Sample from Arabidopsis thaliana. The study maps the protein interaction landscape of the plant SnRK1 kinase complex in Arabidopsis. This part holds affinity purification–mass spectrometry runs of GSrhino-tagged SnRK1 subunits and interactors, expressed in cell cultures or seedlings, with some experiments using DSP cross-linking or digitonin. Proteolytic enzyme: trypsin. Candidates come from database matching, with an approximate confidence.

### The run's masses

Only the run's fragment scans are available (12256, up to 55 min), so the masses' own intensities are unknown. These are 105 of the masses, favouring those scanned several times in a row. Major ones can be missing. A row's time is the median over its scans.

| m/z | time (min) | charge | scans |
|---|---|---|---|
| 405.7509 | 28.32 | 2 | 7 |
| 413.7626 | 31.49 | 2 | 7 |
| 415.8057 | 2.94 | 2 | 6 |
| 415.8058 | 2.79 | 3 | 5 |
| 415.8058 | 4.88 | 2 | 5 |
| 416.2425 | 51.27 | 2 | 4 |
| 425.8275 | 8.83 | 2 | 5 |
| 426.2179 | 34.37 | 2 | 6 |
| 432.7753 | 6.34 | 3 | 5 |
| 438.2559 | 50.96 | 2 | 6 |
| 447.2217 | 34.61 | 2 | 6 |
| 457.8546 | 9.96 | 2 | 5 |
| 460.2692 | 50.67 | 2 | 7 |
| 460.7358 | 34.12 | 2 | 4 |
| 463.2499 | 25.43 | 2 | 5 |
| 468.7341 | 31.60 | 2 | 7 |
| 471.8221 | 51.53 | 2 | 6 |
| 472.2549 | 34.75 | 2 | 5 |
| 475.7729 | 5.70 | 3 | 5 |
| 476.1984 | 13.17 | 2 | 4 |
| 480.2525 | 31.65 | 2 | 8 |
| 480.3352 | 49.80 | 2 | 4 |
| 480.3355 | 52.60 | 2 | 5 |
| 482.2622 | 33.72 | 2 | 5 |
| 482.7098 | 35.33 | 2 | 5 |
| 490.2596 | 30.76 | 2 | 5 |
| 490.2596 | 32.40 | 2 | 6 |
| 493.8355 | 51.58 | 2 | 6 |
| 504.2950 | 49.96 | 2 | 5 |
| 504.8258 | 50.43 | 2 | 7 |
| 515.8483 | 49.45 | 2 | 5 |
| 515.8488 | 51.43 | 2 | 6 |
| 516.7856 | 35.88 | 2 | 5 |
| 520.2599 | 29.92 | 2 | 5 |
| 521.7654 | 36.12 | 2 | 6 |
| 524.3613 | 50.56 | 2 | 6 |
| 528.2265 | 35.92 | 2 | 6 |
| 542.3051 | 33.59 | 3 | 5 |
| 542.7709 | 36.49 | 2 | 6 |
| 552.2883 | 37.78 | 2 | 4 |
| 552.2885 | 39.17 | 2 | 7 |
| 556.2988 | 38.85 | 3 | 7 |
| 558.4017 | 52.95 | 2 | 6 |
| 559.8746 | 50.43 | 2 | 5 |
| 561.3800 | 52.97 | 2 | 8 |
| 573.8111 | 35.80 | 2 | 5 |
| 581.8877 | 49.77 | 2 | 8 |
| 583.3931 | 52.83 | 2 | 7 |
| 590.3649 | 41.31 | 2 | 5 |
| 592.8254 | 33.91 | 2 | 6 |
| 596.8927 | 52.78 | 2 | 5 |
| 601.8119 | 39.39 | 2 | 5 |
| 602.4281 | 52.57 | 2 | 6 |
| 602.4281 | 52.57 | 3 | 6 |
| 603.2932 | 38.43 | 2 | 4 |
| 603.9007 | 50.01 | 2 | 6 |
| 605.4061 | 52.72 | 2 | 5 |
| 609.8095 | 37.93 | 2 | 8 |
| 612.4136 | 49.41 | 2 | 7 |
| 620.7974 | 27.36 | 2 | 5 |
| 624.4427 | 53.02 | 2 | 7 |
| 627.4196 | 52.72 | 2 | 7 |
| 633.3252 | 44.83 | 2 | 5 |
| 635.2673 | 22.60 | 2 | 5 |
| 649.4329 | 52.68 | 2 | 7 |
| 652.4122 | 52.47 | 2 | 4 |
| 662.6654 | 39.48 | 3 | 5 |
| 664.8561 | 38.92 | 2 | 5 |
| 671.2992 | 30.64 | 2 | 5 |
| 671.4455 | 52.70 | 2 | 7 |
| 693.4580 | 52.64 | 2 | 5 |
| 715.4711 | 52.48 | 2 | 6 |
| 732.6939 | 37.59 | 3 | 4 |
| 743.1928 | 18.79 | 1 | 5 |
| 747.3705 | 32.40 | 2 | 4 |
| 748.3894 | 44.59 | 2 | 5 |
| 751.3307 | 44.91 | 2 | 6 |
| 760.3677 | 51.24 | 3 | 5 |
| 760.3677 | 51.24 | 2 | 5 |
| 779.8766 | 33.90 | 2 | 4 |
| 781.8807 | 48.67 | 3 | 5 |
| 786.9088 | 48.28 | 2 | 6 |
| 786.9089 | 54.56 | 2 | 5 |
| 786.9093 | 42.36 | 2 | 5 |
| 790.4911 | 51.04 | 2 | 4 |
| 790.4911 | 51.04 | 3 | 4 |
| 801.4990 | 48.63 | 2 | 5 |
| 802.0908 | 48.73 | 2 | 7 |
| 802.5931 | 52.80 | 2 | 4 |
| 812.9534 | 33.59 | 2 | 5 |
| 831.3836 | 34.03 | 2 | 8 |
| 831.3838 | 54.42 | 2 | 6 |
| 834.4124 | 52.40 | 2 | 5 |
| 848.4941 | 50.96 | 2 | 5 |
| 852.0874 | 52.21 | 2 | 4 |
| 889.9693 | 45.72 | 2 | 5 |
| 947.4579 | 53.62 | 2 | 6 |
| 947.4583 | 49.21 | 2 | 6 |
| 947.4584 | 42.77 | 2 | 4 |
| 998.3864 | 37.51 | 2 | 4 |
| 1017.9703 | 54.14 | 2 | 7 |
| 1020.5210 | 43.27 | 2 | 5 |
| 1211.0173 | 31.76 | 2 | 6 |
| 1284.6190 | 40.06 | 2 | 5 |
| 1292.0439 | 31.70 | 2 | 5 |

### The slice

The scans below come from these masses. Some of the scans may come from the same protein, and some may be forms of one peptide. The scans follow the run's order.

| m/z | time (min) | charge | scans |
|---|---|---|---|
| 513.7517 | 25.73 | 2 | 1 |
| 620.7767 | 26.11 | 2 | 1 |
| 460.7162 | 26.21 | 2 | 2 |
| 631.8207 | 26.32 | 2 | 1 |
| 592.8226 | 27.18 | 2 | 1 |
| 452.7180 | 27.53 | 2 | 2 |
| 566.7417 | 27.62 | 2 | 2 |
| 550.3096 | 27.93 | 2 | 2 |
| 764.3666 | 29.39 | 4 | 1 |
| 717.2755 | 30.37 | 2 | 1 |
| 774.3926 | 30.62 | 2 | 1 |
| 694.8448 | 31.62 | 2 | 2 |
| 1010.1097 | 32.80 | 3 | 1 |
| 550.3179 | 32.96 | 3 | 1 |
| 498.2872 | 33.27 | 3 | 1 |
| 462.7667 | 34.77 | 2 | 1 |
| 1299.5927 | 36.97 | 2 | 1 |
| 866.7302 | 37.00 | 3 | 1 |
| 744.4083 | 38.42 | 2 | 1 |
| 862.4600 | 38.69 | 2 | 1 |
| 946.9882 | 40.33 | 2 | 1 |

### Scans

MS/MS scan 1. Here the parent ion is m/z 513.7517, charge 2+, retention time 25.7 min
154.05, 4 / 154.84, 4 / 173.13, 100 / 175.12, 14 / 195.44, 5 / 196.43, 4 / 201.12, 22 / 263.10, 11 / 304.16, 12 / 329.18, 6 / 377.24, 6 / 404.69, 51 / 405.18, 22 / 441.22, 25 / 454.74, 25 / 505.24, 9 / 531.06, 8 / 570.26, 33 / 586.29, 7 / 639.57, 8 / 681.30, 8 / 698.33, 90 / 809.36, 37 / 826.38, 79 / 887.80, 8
Fragment ions:
| m/z | ion |
|---|---|
| 175.12 | y1 +R |
| 304.16 | y2 +E |
| 441.22 | y3 +H |
| 570.26 | y4 +E |
| 698.33 | y5 +Q |
| 826.38 | y6 +Q |
| 201.12 | b2 +SL |
| 329.18 | b3 +Q |
| 681.30 | y5-NH3 |
| 809.36 | y6-NH3 |
| 404.69 | y6-H2O++ |
| 405.18 | y6-NH3++ |
| 173.13 | a2 |
| 505.24 | prec-NH3++ |
Candidates:
- SLQQEHER - confident
Protein: Protein CROWDED NUCLEI 4 (CRWN4, Q9FLH0)

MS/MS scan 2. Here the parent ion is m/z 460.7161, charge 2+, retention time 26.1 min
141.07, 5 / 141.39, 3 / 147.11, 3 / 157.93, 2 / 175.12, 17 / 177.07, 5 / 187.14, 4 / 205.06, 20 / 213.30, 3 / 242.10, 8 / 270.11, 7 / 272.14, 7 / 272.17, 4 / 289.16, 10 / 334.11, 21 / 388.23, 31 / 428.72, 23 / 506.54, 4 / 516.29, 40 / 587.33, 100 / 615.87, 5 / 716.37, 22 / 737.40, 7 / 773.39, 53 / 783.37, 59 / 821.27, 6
Fragment ions:
| m/z | ion |
|---|---|
| 175.12 | y1 +R |
| 289.16 | y2 +N |
| 388.23 | y3 +V |
| 516.29 | y4 +Q |
| 587.33 | y5 +A |
| 716.37 | y6 +E |
| 773.39 | y7 +G |
| 205.06 | b2 +M(+15.99)G |
| 334.11 | b3 +E |
| 272.14 | y2-NH3 |
| 141.07 | b2-CH4SO |
| 270.11 | b3-CH4SO |
| 177.07 | a2 |
| 428.72 | prec-CH4SO++ |
Candidates:
- M(+15.99)GEAQVNR - confident
Protein: RRM domain-containing protein (C24_LOCUS25672, A0A5S9YFG5)

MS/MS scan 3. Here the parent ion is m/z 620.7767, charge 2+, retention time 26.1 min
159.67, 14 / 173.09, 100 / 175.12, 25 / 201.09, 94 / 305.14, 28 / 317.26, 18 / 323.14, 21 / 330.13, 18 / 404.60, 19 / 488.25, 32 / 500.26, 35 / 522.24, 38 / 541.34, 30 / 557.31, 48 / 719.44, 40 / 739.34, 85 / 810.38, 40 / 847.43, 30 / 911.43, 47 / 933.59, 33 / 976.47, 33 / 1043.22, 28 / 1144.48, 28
Fragment ions:
| m/z | ion |
|---|---|
| 175.12 | y1 +R |
| 739.34 | y6 |
| 810.38 | y7 +A |
| 911.43 | y8 +T |
| 201.09 | b2 +AE |
| 330.13 | b3 +E |
| 847.43 | y8-CH4SO |
| 976.47 | y9-CH4SO |
| 173.09 | a2 |
Candidates:
- AEETATM(+15.99)NTTR - confident
Protein: Protein MODIFIER OF SNC1 1 (MOS1, Q9SB63)

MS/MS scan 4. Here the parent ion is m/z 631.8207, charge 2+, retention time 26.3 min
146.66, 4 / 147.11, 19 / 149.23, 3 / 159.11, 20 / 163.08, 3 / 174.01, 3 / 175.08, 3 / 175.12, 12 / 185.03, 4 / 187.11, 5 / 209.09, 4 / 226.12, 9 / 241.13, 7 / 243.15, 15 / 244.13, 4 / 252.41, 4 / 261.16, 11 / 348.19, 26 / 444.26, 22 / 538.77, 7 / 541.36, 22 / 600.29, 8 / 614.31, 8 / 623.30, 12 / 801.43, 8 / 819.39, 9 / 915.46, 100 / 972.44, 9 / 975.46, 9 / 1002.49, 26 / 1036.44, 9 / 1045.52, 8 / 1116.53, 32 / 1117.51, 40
Fragment ions:
| m/z | ion |
|---|---|
| 147.11 | y1 +K |
| 261.16 | y2 +N |
| 348.19 | y3 +S |
| 819.39 | y8 |
| 538.77 | y10++ +TR |
| 187.11 | b2 +SV |
| 444.26 | b4 +TR |
| 915.46 | b9 |
| 1002.49 | b10 +S |
| 1116.53 | b11 +N |
| 244.13 | y2-NH3 |
| 159.11 | a2 |
| 623.30 | prec-NH3++ |
Candidates:
- SVTRPSTADSNK - fairly confident
Protein: Protein MODIFIER OF SNC1 1 (MOS1, Q9SB63)

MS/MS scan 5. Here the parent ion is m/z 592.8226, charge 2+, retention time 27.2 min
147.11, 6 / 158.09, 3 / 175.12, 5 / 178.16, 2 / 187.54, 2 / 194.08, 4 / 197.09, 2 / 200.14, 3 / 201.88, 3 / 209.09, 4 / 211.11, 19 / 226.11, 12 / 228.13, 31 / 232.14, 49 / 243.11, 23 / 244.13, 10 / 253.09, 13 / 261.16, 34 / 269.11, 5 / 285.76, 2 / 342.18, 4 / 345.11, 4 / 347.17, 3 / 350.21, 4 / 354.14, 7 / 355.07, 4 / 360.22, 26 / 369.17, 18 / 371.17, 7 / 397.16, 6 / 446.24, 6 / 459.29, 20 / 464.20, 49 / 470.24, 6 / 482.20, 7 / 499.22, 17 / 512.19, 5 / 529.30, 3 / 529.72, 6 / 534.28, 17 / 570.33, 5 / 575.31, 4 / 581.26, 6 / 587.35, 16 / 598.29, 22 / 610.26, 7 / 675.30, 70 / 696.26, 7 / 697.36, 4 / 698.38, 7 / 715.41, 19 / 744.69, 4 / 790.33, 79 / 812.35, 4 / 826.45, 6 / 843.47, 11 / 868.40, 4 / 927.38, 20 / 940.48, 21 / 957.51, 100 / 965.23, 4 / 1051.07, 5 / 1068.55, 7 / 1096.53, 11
Fragment ions:
| m/z | ion |
|---|---|
| 147.11 | y1 +K |
| 261.16 | y2 +N |
| 360.22 | y3 +V |
| 459.29 | y4 +V |
| 587.35 | y5 +Q |
| 715.41 | y6 +Q |
| 843.47 | y7 +Q |
| 957.51 | y8 +N |
| 228.13 | b2 +VQ |
| 342.18 | b3 +N |
| 470.24 | b4 +Q |
| 598.29 | b5 +Q |
| 244.13 | y2-NH3 |
| 570.33 | y5-NH3 |
| 698.38 | y6-NH3 |
| 826.45 | y7-NH3 |
| 940.48 | y8-NH3 |
| 1068.55 | y9-NH3 |
| 211.11 | b2-NH3 |
| 581.26 | b5-NH3 |
| 200.14 | a2 |
| 243.11 | int. QN |
| 371.17 | int. QNQ |
| 499.22 | int. QNQQ |
Candidates:
- VQNQQQVVNK - confident
Protein: hypothetical protein (AT9943_LOCUS2421, A0A7G2DTN6)

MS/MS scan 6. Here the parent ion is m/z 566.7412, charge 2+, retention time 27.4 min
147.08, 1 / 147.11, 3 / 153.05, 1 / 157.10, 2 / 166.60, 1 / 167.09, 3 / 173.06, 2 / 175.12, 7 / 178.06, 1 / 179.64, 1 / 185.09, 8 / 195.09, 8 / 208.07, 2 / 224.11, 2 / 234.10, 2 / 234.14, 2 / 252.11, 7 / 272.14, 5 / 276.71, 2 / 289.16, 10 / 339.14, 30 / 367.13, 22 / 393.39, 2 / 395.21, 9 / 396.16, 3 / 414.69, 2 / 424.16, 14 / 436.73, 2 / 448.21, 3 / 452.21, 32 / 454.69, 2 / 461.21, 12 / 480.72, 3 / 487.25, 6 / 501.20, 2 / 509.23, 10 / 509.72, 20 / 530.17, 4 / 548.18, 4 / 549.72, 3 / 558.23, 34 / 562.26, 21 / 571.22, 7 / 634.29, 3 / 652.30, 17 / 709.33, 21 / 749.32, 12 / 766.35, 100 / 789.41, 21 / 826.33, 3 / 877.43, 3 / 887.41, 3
Fragment ions:
| m/z | ion |
|---|---|
| 289.16 | y2 +RN |
| 461.21 | y4 +GD |
| 562.26 | y5 +T |
| 709.33 | y6 +F |
| 766.35 | y7 +G |
| 452.21 | y8++ +H |
| 480.72 | y9++ +G |
| 509.23 | y10++ +G |
| 173.06 | b2 +N(+0.98)G |
| 367.13 | b4 +GH |
| 424.16 | b5 +G |
| 571.22 | b6 +F |
| 272.14 | y2-NH3 |
| 749.32 | y7-NH3 |
| 339.14 | a4 |
| 396.16 | a5 |
| 558.23 | prec-NH3++ |
| 167.09 | int. GH-CO |
| 195.09 | int. GH |
| 252.11 | int. GGH |
Candidates:
- N(+0.98)GGHGFTGDRN - confident
Protein: Protein MODIFIER OF SNC1 1 (MOS1, Q9SB63)

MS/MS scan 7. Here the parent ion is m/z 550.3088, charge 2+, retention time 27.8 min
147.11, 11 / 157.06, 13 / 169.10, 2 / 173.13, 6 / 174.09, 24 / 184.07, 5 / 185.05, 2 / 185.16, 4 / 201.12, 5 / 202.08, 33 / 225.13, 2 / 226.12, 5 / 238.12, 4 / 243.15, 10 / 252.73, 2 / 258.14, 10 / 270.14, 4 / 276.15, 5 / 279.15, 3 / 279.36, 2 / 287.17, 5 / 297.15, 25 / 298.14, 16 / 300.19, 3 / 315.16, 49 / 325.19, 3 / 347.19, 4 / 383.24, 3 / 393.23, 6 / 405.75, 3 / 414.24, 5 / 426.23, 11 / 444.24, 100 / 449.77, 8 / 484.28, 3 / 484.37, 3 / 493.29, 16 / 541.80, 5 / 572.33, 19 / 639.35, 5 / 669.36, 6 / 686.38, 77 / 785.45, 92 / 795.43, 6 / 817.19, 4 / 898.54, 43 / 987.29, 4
Fragment ions:
| m/z | ion |
|---|---|
| 147.11 | y1 +K |
| 276.15 | y2 +E |
| 347.19 | y3 +A |
| 444.24 | y4 +P |
| 686.38 | y6 +NK |
| 785.45 | y7 +V |
| 393.23 | y7++ |
| 898.54 | y8 +L |
| 449.77 | y8++ |
| 493.29 | y9++ +S |
| 202.08 | b2 +NS |
| 315.16 | b3 +L |
| 414.24 | b4 +V |
| 258.14 | y2-H2O |
| 426.23 | y4-H2O |
| 669.36 | y6-NH3 |
| 484.28 | y9-H2O++ |
| 184.07 | b2-H2O |
| 185.05 | b2-NH3 |
| 297.15 | b3-H2O |
| 298.14 | b3-NH3 |
| 639.35 | b6-NH3 |
| 174.09 | a2 |
| 287.17 | a3 |
| 541.80 | prec-NH3++ |
| 169.10 | int. PA |
| 173.13 | int. SL-CO |
| 201.12 | int. SL |
| 243.15 | int. NK |
| 300.19 | int. SLV |
Candidates:
- NSLVNKPAEK - confident
Protein: Protein MODIFIER OF SNC1 1 (MOS1, Q9SB63)

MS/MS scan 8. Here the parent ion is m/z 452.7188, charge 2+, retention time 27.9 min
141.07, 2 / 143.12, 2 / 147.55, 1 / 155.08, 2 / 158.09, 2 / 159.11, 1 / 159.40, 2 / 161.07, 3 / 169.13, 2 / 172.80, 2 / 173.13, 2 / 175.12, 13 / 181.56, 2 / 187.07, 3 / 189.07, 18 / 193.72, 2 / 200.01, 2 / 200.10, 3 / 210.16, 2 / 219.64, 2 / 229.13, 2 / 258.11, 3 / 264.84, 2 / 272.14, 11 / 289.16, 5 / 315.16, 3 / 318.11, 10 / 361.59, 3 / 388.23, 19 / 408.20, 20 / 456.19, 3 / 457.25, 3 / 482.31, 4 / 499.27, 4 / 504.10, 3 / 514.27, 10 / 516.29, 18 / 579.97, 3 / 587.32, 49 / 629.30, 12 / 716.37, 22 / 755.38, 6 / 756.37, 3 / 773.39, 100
Relative to scan 2, this peptide measures about 15.99 Da lighter. Recurring here: scan 2's y1, y2, y3, y4, y5, y6 and y7. Moved by the same mass: scan 2's b2 to 189.07, b3 to 318.11.
Fragment ions:
| m/z | ion |
|---|---|
| 175.12 | y1 +R |
| 289.16 | y2 +N |
| 388.23 | y3 +V |
| 516.29 | y4 +Q |
| 587.32 | y5 +A |
| 716.37 | y6 +E |
| 773.39 | y7 +G |
| 189.07 | b2 +MG |
| 318.11 | b3 +E |
| 158.09 | y1-NH3 |
| 272.14 | y2-NH3 |
| 499.27 | y4-NH3 |
| 755.38 | y7-H2O |
| 756.37 | y7-NH3 |
| 161.07 | a2 |
| 187.07 | int. GE |
| 200.10 | int. AQ |
| 258.11 | int. GEA |
Candidates:
- MGEAQVNR - confident
Protein: RRM domain-containing protein (C24_LOCUS25672, A0A5S9YFG5)

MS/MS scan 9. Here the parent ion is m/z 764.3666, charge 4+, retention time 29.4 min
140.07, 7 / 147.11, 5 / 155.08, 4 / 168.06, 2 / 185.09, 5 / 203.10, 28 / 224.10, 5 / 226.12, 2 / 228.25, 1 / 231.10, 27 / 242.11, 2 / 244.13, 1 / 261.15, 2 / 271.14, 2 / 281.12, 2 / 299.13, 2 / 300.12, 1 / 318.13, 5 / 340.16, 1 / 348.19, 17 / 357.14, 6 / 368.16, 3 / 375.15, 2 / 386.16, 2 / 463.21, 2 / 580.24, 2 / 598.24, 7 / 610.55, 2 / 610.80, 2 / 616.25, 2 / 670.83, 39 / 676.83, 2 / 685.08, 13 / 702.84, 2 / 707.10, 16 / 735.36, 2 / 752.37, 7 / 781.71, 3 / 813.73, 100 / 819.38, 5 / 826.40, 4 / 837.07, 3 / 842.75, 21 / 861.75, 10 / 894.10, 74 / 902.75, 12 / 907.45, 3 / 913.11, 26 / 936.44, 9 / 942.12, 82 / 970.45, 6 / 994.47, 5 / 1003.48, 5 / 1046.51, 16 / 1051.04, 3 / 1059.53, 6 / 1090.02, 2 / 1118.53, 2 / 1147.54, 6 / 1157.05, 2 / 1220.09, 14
Compared with scan 4, the neutral mass is about 1791.81 Da heavier. The peaks in common include that scan's y1, y2, y3 and y8.
Fragment ions:
| m/z | ion |
|---|---|
| 147.11 | y1 +K |
| 261.15 | y2 +N |
| 348.19 | y3 +S |
| 463.21 | y4 +D |
| 819.38 | y8 |
| 1059.53 | y21++ |
| 752.37 | y22+++ +H |
| 1220.09 | y24++ +PS |
| 813.73 | y24+++ |
| 842.75 | y25+++ +S |
| 861.75 | y26+++ +G |
| 894.10 | y27+++ +P |
| 913.11 | y28+++ +G |
| 685.08 | y28++++ |
| 942.12 | y29+++ +S |
| 231.10 | b2 +TE |
| 318.13 | b3 +S |
| 375.15 | b4 +G |
| 616.25 | b7 +PGS |
| 1118.53 | b23++ |
| 244.13 | y2-NH3 |
| 994.47 | y20-NH3++ |
| 300.12 | b3-H2O |
| 357.14 | b4-H2O |
| 598.24 | b7-H2O |
| 203.10 | a2 |
| 155.08 | int. GP |
| 185.09 | int. SP |
| 224.10 | int. SGP-H2O |
| 242.11 | int. SGP |
| 299.13 | int. SGPG |
| 386.16 | int. PSSGG |
Candidates:
- TESGPGSPSHLSNRPSSGGSVTRPSTADSNK - fairly confident
Protein: Protein MODIFIER OF SNC1 1 (MOS1, Q9SB63)

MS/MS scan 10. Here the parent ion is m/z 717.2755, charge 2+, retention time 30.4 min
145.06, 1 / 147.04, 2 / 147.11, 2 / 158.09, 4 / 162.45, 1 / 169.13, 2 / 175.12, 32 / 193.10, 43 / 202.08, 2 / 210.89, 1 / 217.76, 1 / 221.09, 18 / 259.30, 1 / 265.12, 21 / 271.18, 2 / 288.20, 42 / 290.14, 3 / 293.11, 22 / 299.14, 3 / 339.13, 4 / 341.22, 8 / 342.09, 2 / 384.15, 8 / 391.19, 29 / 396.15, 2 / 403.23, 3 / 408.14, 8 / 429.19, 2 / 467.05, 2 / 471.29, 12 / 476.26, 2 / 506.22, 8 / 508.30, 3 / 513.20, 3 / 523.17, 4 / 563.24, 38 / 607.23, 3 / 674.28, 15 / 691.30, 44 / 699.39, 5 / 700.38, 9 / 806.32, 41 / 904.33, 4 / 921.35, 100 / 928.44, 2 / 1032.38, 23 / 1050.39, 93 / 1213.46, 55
Fragment ions:
| m/z | ion |
|---|---|
| 175.12 | y1 +R |
| 290.14 | y2 +D |
| 391.19 | y3 +T |
| 506.22 | y4 +D |
| 563.24 | y5 +G |
| 691.30 | y6 +Q |
| 806.32 | y7 +D |
| 921.35 | y8 +D |
| 1050.39 | y9 +E |
| 1213.46 | y10 +Y |
| 607.23 | y10++ |
| 221.09 | b2 +GY |
| 384.15 | b3 +Y |
| 158.09 | y1-NH3 |
| 674.28 | y6-NH3 |
| 904.33 | y8-NH3 |
| 1032.38 | y9-H2O |
| 193.10 | a2 |
| 265.12 | int. YE-CO |
| 293.11 | int. YE |
| 408.14 | int. YED |
| 523.17 | int. YEDD |
Candidates:
- GYYEDDQGDTDR - confident
Protein: U1 small nuclear ribonucleoprotein 70 kDa (RNU1, Q42404)

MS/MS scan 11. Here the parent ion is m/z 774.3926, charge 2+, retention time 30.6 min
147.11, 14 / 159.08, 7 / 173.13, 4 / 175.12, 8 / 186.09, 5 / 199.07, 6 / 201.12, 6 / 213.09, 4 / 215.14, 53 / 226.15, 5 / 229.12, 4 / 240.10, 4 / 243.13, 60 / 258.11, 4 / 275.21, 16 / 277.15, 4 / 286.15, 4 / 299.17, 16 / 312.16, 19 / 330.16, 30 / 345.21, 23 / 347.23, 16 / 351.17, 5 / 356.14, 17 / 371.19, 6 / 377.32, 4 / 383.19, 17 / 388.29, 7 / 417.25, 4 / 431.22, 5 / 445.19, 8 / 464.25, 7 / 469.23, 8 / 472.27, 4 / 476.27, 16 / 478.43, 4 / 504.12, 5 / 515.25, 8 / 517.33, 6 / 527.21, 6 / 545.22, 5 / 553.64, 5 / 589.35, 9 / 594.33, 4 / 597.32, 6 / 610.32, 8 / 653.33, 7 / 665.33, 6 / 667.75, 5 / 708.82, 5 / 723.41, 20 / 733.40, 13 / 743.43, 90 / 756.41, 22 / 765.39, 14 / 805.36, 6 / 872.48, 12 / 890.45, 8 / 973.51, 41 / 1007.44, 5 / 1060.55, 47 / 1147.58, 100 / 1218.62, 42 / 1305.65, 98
Fragment ions:
| m/z | ion |
|---|---|
| 147.11 | y1 +K |
| 275.21 | y2 +K |
| 388.29 | y3 +L |
| 517.33 | y4 +E |
| 743.43 | y6 +PE |
| 973.51 | y8 +TE |
| 1060.55 | y9 +S |
| 1147.58 | y10 +S |
| 1218.62 | y11 +A |
| 1305.65 | y12 +S |
| 653.33 | y12++ |
| 243.13 | b2 +LE |
| 330.16 | b3 +S |
| 805.36 | b8 |
| 312.16 | b3-H2O |
| 383.19 | b4-H2O |
| 215.14 | a2 |
| 765.39 | prec-H2O++ |
| 159.08 | int. SA |
| 356.14 | int. EPE |
| 469.23 | int. PEEL |
| 597.32 | int. PEELK |
Candidates:
- LESASSTEPEELKK - confident
Protein: Pre-mRNA-processing factor 39-1 (PRP39-1, Q93ZR3)

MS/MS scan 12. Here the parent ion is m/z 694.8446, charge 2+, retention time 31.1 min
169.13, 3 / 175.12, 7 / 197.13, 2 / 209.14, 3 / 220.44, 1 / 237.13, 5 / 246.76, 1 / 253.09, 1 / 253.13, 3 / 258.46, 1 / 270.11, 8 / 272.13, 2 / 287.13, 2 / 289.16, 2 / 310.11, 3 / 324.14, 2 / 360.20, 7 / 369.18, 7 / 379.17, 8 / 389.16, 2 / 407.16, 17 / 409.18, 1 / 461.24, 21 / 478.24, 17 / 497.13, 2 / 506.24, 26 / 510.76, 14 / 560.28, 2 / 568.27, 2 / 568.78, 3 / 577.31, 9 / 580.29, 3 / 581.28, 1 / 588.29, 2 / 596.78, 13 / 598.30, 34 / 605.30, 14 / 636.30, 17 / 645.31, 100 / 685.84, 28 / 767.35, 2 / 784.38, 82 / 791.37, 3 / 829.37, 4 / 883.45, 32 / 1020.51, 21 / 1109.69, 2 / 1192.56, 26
Fragment ions:
| m/z | ion |
|---|---|
| 175.12 | y1 +R |
| 289.16 | y2 +N |
| 360.20 | y3 +A |
| 461.24 | y4 +T |
| 598.30 | y5 +H |
| 784.38 | y6 +W |
| 883.45 | y7 +V |
| 1020.51 | y8 +H |
| 510.76 | y8++ |
| 568.27 | y9++ +D |
| 1192.56 | y10 +G |
| 596.78 | y10++ |
| 645.31 | y11++ +P |
| 197.13 | b2 +VP |
| 369.18 | b4 +GD |
| 506.24 | b5 +H |
| 605.30 | b6 +V |
| 272.13 | y2-NH3 |
| 580.29 | y5-H2O |
| 581.28 | y5-NH3 |
| 767.35 | y6-NH3 |
| 636.30 | y11-H2O++ |
| 169.13 | a2 |
| 478.24 | a5 |
| 577.31 | a6 |
| 685.84 | prec-H2O++ |
| 209.14 | int. HV-CO |
| 237.13 | int. HV |
| 253.09 | int. DH |
| 270.11 | int. PGD |
| 287.13 | int. TAN |
| 310.11 | int. GDH |
| 324.14 | int. WH |
| 407.16 | int. PGDH |
| 409.18 | int. GDHV |
Candidates:
- VPGDHVWHTANR - confident
Protein: Protein MODIFIER OF SNC1 1 (MOS1, Q9SB63)

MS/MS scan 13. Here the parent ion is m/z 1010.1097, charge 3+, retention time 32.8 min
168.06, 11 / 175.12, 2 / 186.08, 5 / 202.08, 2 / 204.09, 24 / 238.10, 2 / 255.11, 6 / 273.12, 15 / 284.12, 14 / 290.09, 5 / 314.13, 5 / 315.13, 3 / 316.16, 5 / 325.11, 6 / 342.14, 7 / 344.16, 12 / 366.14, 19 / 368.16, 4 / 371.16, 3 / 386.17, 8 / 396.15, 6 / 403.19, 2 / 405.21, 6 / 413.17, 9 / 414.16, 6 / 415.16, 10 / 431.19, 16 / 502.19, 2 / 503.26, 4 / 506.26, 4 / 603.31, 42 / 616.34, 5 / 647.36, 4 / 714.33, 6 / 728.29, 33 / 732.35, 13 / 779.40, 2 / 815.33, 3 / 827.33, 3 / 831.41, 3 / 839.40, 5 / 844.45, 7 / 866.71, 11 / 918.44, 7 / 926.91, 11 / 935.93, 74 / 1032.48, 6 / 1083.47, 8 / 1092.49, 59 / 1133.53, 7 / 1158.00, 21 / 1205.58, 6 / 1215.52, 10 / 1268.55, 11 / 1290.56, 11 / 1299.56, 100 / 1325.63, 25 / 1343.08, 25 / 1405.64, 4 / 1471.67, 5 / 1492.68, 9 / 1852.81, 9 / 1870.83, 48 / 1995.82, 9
Fragment ions:
| m/z | ion |
|---|---|
| 405.21 | y5 |
| 506.26 | y6 +T |
| 603.31 | y7 +P |
| 732.35 | y8 +E |
| 831.41 | y9 +V |
| 918.44 | y10 +S |
| 1032.48 | y11 +N |
| 1133.53 | y12 +T |
| 1405.64 | y15 +SNA |
| 1492.68 | y16 +S |
| 1870.83 | y20 |
| 935.93 | y20++ |
| 1092.49 | y23++ +PTD |
| 1158.00 | y24++ +M |
| 1215.52 | y25++ +D |
| 1299.56 | y27++ +PA |
| 1343.08 | y28++ +S |
| 273.12 | b3 +ASN |
| 344.16 | b4 +A |
| 431.19 | b5 +S |
| 1852.81 | y20-H2O |
| 926.91 | y20-H2O++ |
| 1083.47 | y23-H2O++ |
| 1290.56 | y27-H2O++ |
| 255.11 | b3-H2O |
| 413.17 | b5-H2O |
| 414.16 | b5-NH3 |
| 827.33 | b9-H2O |
| 316.16 | a4 |
| 403.19 | a5 |
| 202.08 | int. SN |
| 284.12 | int. PAD |
| 314.13 | int. PTD |
| 371.16 | int. SPAD |
| 415.16 | int. PADM |
Candidates:
- ASNASPADMPTDPGSHSSNATNSVEPTGGSGK - confident
Protein: Protein MODIFIER OF SNC1 1 (MOS1, Q9SB63)

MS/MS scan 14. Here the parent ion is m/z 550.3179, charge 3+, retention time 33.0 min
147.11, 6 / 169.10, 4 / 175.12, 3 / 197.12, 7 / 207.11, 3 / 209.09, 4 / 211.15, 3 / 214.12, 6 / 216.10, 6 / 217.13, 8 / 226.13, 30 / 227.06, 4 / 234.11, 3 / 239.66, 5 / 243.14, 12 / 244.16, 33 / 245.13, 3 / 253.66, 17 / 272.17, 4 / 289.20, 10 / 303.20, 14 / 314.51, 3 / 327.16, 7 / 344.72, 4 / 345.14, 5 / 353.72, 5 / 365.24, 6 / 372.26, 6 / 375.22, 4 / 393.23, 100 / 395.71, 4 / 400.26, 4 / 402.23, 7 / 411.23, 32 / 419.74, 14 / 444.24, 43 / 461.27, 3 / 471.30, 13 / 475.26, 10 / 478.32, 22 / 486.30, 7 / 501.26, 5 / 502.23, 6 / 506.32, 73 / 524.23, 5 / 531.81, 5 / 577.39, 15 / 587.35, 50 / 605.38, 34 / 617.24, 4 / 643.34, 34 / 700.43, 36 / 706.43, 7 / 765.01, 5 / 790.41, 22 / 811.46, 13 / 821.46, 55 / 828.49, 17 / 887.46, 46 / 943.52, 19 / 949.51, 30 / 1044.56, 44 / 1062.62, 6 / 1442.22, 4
Fragment ions:
| m/z | ion |
|---|---|
| 147.11 | y1 +K |
| 244.16 | y2 +P |
| 372.26 | y3 +K |
| 486.30 | y4 +N |
| 587.35 | y5 +T |
| 700.43 | y6 +L |
| 828.49 | y7 +Q |
| 943.52 | y8 +D |
| 1044.56 | y9 +T |
| 393.23 | b3 +RVH |
| 197.12 | b3++ |
| 506.32 | b4 +L |
| 253.66 | b4++ |
| 605.38 | b5 +V |
| 303.20 | b5++ |
| 706.43 | b6 +T |
| 353.72 | b6++ |
| 821.46 | b7 +D |
| 411.23 | b7++ |
| 949.51 | b8 +Q |
| 475.26 | b8++ |
| 531.81 | b9++ +L |
| 811.46 | y7-NH3 |
| 375.22 | b3-H2O |
| 344.72 | b6-H2O++ |
| 402.23 | b7-H2O++ |
| 365.24 | a3 |
| 478.32 | a4 |
| 577.39 | a5 |
| 216.10 | int. TN |
| 243.14 | int. NK |
| 345.14 | int. TDQ |
Candidates:
- RVHLVTDQLTNKPK - fairly confident
Protein: U1 small nuclear ribonucleoprotein 70 kDa (RNU1, Q42404)

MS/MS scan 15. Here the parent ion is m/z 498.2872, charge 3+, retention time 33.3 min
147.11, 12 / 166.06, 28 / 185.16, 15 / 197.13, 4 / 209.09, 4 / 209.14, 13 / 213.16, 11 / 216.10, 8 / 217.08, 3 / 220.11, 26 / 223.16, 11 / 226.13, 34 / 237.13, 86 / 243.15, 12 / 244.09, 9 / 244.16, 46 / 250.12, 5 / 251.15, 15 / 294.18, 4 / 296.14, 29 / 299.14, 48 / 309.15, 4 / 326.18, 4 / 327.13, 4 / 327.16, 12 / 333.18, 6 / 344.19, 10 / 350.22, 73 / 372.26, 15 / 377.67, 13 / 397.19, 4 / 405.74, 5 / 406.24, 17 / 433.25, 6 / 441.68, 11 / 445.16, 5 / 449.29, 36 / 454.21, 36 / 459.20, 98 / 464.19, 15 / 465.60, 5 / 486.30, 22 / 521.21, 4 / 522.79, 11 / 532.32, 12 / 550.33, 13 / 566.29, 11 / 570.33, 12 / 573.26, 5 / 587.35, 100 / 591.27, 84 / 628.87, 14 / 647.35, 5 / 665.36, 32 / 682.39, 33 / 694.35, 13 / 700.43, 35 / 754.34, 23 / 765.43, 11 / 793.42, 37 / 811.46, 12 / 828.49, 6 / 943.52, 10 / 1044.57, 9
Compared with scan 14, this peptide measures about 156.09 Da lighter. Recurring here: scan 14's y2, y3, y4, y5, y6, y7, y8 and y9. Moved by the same mass: that scan's b3 to 237.13 (b2 here), b4 to 350.22 (b3 here), b5 to 449.29 (b4 here), b6 to 550.33 (b5 here), b7 to 665.36 (b6 here).
Fragment ions:
| m/z | ion |
|---|---|
| 147.11 | y1 +K |
| 244.16 | y2 +P |
| 372.26 | y3 +K |
| 486.30 | y4 +N |
| 587.35 | y5 +T |
| 294.18 | y5++ |
| 700.43 | y6 +L |
| 828.49 | y7 +Q |
| 943.52 | y8 +D |
| 1044.57 | y9 +T |
| 522.79 | y9++ |
| 628.87 | y11++ +LV |
| 237.13 | b2 +VH |
| 350.22 | b3 +L |
| 449.29 | b4 +V |
| 550.33 | b5 +T |
| 665.36 | b6 +D |
| 333.18 | b6++ |
| 793.42 | b7 +Q |
| 570.33 | y5-NH3 |
| 811.46 | y7-NH3 |
| 405.74 | y7-H2O++ |
| 406.24 | y7-NH3++ |
| 532.32 | b5-H2O |
| 647.35 | b6-H2O |
| 209.14 | a2 |
| 765.43 | a7 |
| 185.16 | int. LV-CO |
| 213.16 | int. LV |
| 216.10 | int. TN |
| 217.08 | int. TD |
| 223.16 | int. HL-CO |
| 243.15 | int. NK |
| 244.09 | int. DQ |
| 251.15 | int. HL |
| 326.18 | int. TNK-H2O |
| 344.19 | int. TNK |
Candidates:
- VHLVTDQLTNKPK - confident
Protein: U1 small nuclear ribonucleoprotein 70 kDa (RNU1, Q42404)

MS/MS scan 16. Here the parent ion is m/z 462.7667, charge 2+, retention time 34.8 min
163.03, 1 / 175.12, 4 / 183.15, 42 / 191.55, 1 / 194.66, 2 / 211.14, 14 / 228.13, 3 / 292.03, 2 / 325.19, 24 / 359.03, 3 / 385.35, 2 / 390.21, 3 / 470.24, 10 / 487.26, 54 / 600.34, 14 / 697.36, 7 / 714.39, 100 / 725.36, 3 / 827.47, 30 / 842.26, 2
Fragment ions:
| m/z | ion |
|---|---|
| 175.12 | y1 +R |
| 390.21 | y3 +SQ |
| 487.26 | y4 +P |
| 600.34 | y5 +L |
| 714.39 | y6 +N |
| 827.47 | y7 +I |
| 211.14 | b2 +PI |
| 325.19 | b3 +N |
| 470.24 | y4-NH3 |
| 697.36 | y6-NH3 |
| 183.15 | a2 |
| 228.13 | int. IN |
Candidates:
- PINLPSQR - confident
Protein: Protein MODIFIER OF SNC1 1 (MOS1, Q9SB63)

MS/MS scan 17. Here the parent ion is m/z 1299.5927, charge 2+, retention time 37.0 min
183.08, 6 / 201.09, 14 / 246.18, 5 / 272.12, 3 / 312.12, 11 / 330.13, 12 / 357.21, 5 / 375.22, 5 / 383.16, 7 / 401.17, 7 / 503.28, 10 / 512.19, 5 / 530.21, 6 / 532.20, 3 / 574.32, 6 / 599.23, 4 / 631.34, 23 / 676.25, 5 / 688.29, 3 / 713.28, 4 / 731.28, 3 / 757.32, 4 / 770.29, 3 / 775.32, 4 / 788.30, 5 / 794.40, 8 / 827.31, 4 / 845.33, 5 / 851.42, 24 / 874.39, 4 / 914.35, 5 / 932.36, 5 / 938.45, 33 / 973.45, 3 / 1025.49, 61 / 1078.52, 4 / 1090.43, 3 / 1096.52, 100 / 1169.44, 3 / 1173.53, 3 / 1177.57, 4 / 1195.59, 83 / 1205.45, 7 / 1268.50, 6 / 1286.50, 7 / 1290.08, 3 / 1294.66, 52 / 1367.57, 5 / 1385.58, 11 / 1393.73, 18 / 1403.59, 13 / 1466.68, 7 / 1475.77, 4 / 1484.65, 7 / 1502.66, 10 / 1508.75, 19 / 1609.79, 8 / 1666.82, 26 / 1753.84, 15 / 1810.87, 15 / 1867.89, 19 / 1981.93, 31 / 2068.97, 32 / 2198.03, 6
Fragment ions:
| m/z | ion |
|---|---|
| 246.18 | y2 +VK |
| 375.22 | y3 +E |
| 503.28 | y4 +Q |
| 574.32 | y5 +A |
| 631.34 | y6 +G |
| 794.40 | y7 +Y |
| 851.42 | y8 +G |
| 938.45 | y9 +S |
| 1025.49 | y10 +S |
| 1096.52 | y11 +A |
| 1195.59 | y12 +V |
| 1294.66 | y13 +V |
| 1393.73 | y14 +V |
| 1508.75 | y15 +D |
| 1609.79 | y16 +T |
| 1666.82 | y17 +G |
| 1753.84 | y18 +S |
| 1810.87 | y19 +G |
| 1867.89 | y20 +G |
| 1981.93 | y22 +GG |
| 2068.97 | y23 +S |
| 2198.03 | y24 +E |
| 201.09 | b2 +EA |
| 330.13 | b3 +E |
| 401.17 | b4 +A |
| 530.21 | b5 +E |
| 731.28 | b8 +SGG |
| 788.30 | b9 +G |
| 845.33 | b10 +G |
| 932.36 | b11 +S |
| 1090.43 | b13 +GT |
| 1205.45 | b14 +D |
| 1403.59 | b16 +VV |
| 1502.66 | b17 +V |
| 357.21 | y3-H2O |
| 1078.52 | y11-H2O |
| 1177.57 | y12-H2O |
| 183.08 | b2-H2O |
| 312.12 | b3-H2O |
| 383.16 | b4-H2O |
| 512.19 | b5-H2O |
| 599.23 | b6-H2O |
| 713.28 | b8-H2O |
| 770.29 | b9-H2O |
| 827.31 | b10-H2O |
| 914.35 | b11-H2O |
| 1286.50 | b15-H2O |
| 1385.58 | b16-H2O |
| 1484.65 | b17-H2O |
| 272.12 | int. AEA |
Candidates:
- EAEAESGGGGSGTDVVVASSGYGAQEVK - confident
Protein: RRM domain-containing protein (C24_LOCUS25672, A0A5S9YFG5)

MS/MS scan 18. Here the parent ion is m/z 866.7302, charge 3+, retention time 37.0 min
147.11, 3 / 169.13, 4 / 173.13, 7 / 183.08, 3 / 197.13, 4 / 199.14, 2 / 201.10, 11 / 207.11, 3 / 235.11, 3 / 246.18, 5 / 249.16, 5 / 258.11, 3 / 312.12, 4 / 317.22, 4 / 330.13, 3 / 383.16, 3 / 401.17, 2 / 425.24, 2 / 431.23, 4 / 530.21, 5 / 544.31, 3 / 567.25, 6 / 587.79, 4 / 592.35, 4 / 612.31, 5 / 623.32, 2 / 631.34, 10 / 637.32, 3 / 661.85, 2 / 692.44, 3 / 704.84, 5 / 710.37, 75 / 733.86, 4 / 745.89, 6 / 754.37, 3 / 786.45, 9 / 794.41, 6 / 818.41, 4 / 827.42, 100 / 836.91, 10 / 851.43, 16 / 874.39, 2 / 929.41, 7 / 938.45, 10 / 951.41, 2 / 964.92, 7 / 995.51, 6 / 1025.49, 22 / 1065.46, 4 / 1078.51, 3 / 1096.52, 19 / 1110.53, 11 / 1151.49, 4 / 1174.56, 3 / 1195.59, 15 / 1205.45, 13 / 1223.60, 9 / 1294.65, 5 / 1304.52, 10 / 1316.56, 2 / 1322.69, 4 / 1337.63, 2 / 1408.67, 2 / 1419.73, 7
The same neutral mass as scan 17, in a different charge state and at about the same time. The peaks in common include scan 17's y6, y7, y8, y9, y10, y11, y12 and y13.
Fragment ions:
| m/z | ion |
|---|---|
| 147.11 | y1 +K |
| 246.18 | y2 +V |
| 631.34 | y6 |
| 794.41 | y7 +Y |
| 851.43 | y8 +G |
| 938.45 | y9 +S |
| 1025.49 | y10 +S |
| 1096.52 | y11 +A |
| 1195.59 | y12 +V |
| 1294.65 | y13 +V |
| 330.13 | b3 +EAE |
| 401.17 | b4 +A |
| 530.21 | b5 +E |
| 1205.45 | b14 |
| 1304.52 | b15 +V |
| 1078.51 | y11-H2O |
| 183.08 | b2-H2O |
| 312.12 | b3-H2O |
| 383.16 | b4-H2O |
Candidates:
- EAEAESGGGGSGTDVVVASSGYGAQEVK - confident
Protein: RRM domain-containing protein (C24_LOCUS25672, A0A5S9YFG5)

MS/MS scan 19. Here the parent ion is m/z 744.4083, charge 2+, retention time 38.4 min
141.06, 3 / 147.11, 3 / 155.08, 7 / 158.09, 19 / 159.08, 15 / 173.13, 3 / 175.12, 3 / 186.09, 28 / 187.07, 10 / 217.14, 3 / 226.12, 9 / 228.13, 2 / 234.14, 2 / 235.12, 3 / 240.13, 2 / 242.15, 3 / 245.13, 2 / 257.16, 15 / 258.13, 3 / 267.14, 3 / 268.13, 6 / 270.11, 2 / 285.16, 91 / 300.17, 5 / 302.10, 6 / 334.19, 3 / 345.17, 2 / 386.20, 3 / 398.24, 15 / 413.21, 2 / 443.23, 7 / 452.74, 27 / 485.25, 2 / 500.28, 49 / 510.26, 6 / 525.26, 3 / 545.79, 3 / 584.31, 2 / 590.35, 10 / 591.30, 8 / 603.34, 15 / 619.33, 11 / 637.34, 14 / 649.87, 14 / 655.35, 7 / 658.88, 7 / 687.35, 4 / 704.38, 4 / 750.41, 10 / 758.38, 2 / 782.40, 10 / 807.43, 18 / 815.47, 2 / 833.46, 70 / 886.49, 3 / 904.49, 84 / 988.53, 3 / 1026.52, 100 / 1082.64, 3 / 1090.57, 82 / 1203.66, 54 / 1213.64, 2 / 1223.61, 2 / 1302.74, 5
Fragment ions:
| m/z | ion |
|---|---|
| 147.11 | y1 +K |
| 500.28 | y4 +PQQ |
| 637.34 | y5 +H |
| 833.46 | y7 +PV |
| 904.49 | y8 +A |
| 452.74 | y8++ |
| 1090.57 | y9 +W |
| 545.79 | y9++ |
| 1203.66 | y10 +I |
| 1302.74 | y11 +V |
| 186.09 | b2 +NA |
| 285.16 | b3 +V |
| 398.24 | b4 +I |
| 584.31 | b5 +W |
| 655.35 | b6 +A |
| 988.53 | b9 +PVH |
| 1213.64 | b11 +PQ |
| 386.20 | y3-NH3 |
| 267.14 | b3-H2O |
| 268.13 | b3-NH3 |
| 158.09 | a2 |
| 257.16 | a3 |
| 226.12 | int. PQ |
| 235.12 | int. HP |
| 300.17 | int. IW |
| 334.19 | int. PVH |
| 687.35 | int. PVHPQQ |
Candidates:
- NAVIWAPVHPQQK - confident
Protein: Protein MODIFIER OF SNC1 1 (MOS1, Q9SB63)

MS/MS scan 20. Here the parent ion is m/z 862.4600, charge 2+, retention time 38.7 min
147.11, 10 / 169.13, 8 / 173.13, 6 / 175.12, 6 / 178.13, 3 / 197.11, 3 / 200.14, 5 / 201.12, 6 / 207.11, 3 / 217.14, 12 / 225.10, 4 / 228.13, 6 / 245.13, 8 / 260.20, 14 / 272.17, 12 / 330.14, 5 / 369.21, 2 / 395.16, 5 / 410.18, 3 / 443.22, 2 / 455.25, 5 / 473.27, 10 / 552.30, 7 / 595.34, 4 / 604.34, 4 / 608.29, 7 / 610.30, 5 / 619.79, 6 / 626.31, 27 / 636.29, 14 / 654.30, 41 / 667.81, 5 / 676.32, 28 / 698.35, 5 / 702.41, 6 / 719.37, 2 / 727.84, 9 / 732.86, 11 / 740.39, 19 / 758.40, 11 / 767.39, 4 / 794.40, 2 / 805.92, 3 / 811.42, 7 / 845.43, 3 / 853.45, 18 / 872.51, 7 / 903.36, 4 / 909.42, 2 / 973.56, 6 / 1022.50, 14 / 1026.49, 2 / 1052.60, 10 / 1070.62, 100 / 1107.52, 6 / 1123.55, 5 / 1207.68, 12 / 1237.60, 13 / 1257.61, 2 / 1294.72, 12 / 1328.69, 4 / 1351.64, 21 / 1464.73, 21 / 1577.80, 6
Fragment ions:
| m/z | ion |
|---|---|
| 147.11 | y1 +K |
| 260.20 | y2 +L |
| 702.41 | y6 |
| 872.51 | y8 +GL |
| 973.56 | y9 +T |
| 1070.62 | y10 +P |
| 1207.68 | y11 +H |
| 604.34 | y11++ |
| 1294.72 | y12 +S |
| 740.39 | y14++ +GQ |
| 805.92 | y15++ +M |
| 245.13 | b2 +LM |
| 654.30 | b6 |
| 909.42 | b9 +PTG |
| 1022.50 | b10 +L |
| 1123.55 | b11 +T |
| 1237.60 | b12 +N |
| 1351.64 | b13 +N |
| 676.32 | b13++ |
| 1464.73 | b14 +L |
| 732.86 | b14++ |
| 1577.80 | b15 +L |
| 1052.60 | y10-H2O |
| 595.34 | y11-H2O++ |
| 636.29 | b6-H2O |
| 610.30 | b12-H2O++ |
| 667.81 | b13-NH3++ |
| 217.14 | a2 |
| 626.31 | a6 |
| 853.45 | prec-H2O++ |
| 200.14 | int. NL-CO |
| 225.10 | int. SH |
| 228.13 | int. NL |
| 330.14 | int. TNN |
| 369.21 | int. PTGL |
| 443.22 | int. LTNN |
Candidates:
- LMGQSHPTGLTNNLLK - confident
Protein: U1 small nuclear ribonucleoprotein 70 kDa (RNU1, Q42404)

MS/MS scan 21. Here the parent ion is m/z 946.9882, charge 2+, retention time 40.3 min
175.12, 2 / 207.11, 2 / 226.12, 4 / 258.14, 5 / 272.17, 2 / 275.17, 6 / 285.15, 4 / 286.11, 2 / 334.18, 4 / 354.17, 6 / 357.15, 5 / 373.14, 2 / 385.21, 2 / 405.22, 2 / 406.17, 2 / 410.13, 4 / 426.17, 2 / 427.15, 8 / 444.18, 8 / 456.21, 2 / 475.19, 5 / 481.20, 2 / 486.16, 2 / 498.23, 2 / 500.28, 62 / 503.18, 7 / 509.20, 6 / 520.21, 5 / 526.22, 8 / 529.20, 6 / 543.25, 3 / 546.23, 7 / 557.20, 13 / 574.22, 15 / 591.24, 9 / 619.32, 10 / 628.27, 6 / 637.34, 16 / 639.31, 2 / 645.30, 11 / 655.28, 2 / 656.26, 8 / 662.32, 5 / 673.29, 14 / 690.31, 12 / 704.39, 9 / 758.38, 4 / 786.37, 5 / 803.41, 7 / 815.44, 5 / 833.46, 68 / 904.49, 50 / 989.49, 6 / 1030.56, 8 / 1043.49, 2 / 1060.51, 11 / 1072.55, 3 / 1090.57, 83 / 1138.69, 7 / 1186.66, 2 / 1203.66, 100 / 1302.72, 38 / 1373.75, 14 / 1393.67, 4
Compared with scan 19, this peptide measures about 405.16 Da heavier. Shared peaks include that scan's y4, y5, y7, y8, y9, y10 and y11. Moved by the same mass: scan 19's b3 to 690.31 (b7 here), b4 to 803.41 (b8 here), b5 to 989.49 (b9 here), b6 to 1060.51 (b10 here).
Fragment ions:
| m/z | ion |
|---|---|
| 275.17 | y2 +QK |
| 500.28 | y4 +PQ |
| 637.34 | y5 +H |
| 833.46 | y7 +PV |
| 904.49 | y8 +A |
| 1090.57 | y9 +W |
| 1203.66 | y10 +I |
| 1302.72 | y11 +V |
| 1373.75 | y12 +A |
| 406.17 | b4 |
| 520.21 | b5 +N |
| 690.31 | b7 +AV |
| 803.41 | b8 +I |
| 989.49 | b9 +W |
| 1060.51 | b10 +A |
| 258.14 | y2-NH3 |
| 503.18 | b5-NH3 |
| 574.22 | b6-NH3 |
| 673.29 | b7-NH3 |
| 786.37 | b8-NH3 |
| 1043.49 | b10-NH3 |
| 207.11 | a2 |
| 662.32 | a7 |
| 226.12 | int. PQ |
| 285.15 | int. NAV |
| 286.11 | int. GNN |
| 334.18 | int. PVH |
| 354.17 | int. PQQ |
| 357.15 | int. GNNA |
| 373.14 | int. SGNN |
| 405.22 | int. APVH |
Candidates:
- FSGNNAVIWAPVHPQQK - confident
Protein: Protein MODIFIER OF SNC1 1 (MOS1, Q9SB63)

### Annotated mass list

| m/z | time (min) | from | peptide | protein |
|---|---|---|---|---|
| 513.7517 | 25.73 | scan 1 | SLQQEHER | CRWN4 |
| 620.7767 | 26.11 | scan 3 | AEETATM(+15.99)NTTR | MOS1 |
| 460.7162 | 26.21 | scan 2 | M(+15.99)GEAQVNR | RRM domain-containing protein (A0A5S9YFG5) |
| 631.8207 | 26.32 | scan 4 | SVTRPSTADSNK | MOS1 |
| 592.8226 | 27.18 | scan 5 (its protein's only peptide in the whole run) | VQNQQQVVNK | hypothetical protein (A0A7G2DTN6) (rests on one peptide) |
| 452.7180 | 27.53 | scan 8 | MGEAQVNR | RRM domain-containing protein (A0A5S9YFG5) |
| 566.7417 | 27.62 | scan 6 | N(+0.98)GGHGFTGDRN | MOS1 |
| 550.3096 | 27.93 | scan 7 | NSLVNKPAEK | MOS1 |
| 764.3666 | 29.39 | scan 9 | TESGPGSPSHLSNRPSSGGSVTRPSTADSNK | MOS1 |
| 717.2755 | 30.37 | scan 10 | GYYEDDQGDTDR | RNU1 |
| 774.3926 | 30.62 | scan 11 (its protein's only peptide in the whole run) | LESASSTEPEELKK | PRP39-1 (rests on one peptide) |
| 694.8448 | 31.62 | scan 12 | VPGDHVWHTANR | MOS1 |
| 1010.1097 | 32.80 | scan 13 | ASNASPADMPTDPGSHSSNATNSVEPTGGSGK | MOS1 |
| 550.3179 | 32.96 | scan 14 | RVHLVTDQLTNKPK | RNU1 |
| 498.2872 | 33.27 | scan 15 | VHLVTDQLTNKPK | RNU1 |
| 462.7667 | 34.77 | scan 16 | PINLPSQR | MOS1 |
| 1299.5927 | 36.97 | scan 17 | EAEAESGGGGSGTDVVVASSGYGAQEVK | RRM domain-containing protein (A0A5S9YFG5) |
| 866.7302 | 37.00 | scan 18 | EAEAESGGGGSGTDVVVASSGYGAQEVK | RRM domain-containing protein (A0A5S9YFG5) |
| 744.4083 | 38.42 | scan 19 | NAVIWAPVHPQQK | MOS1 |
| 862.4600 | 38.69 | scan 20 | LMGQSHPTGLTNNLLK | RNU1 |
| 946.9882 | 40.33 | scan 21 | FSGNNAVIWAPVHPQQK | MOS1 |

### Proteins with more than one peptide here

- Scans 2, 8, 17 and 18: 2 peptides of RRM domain-containing protein (C24_LOCUS25672, A0A5S9YFG5). These scans cover residues 101-128 and 316-323 of its 708 residues.
- Scans 3, 4, 6, 7, 9, 12, 13, 16, 19 and 21: 10 peptides of Protein MODIFIER OF SNC1 1 (MOS1, Q9SB63). These scans cover residues 30-37, 75-105, 725-756, 864-874, 947-973, 1226-1237 and 1402-1412 of its 1412 residues.
- Scans 10, 14, 15 and 20: 4 peptides of U1 small nuclear ribonucleoprotein 70 kDa (RNU1, Q42404). These scans cover residues 33-48, 166-179 and 384-395 of its 427 residues.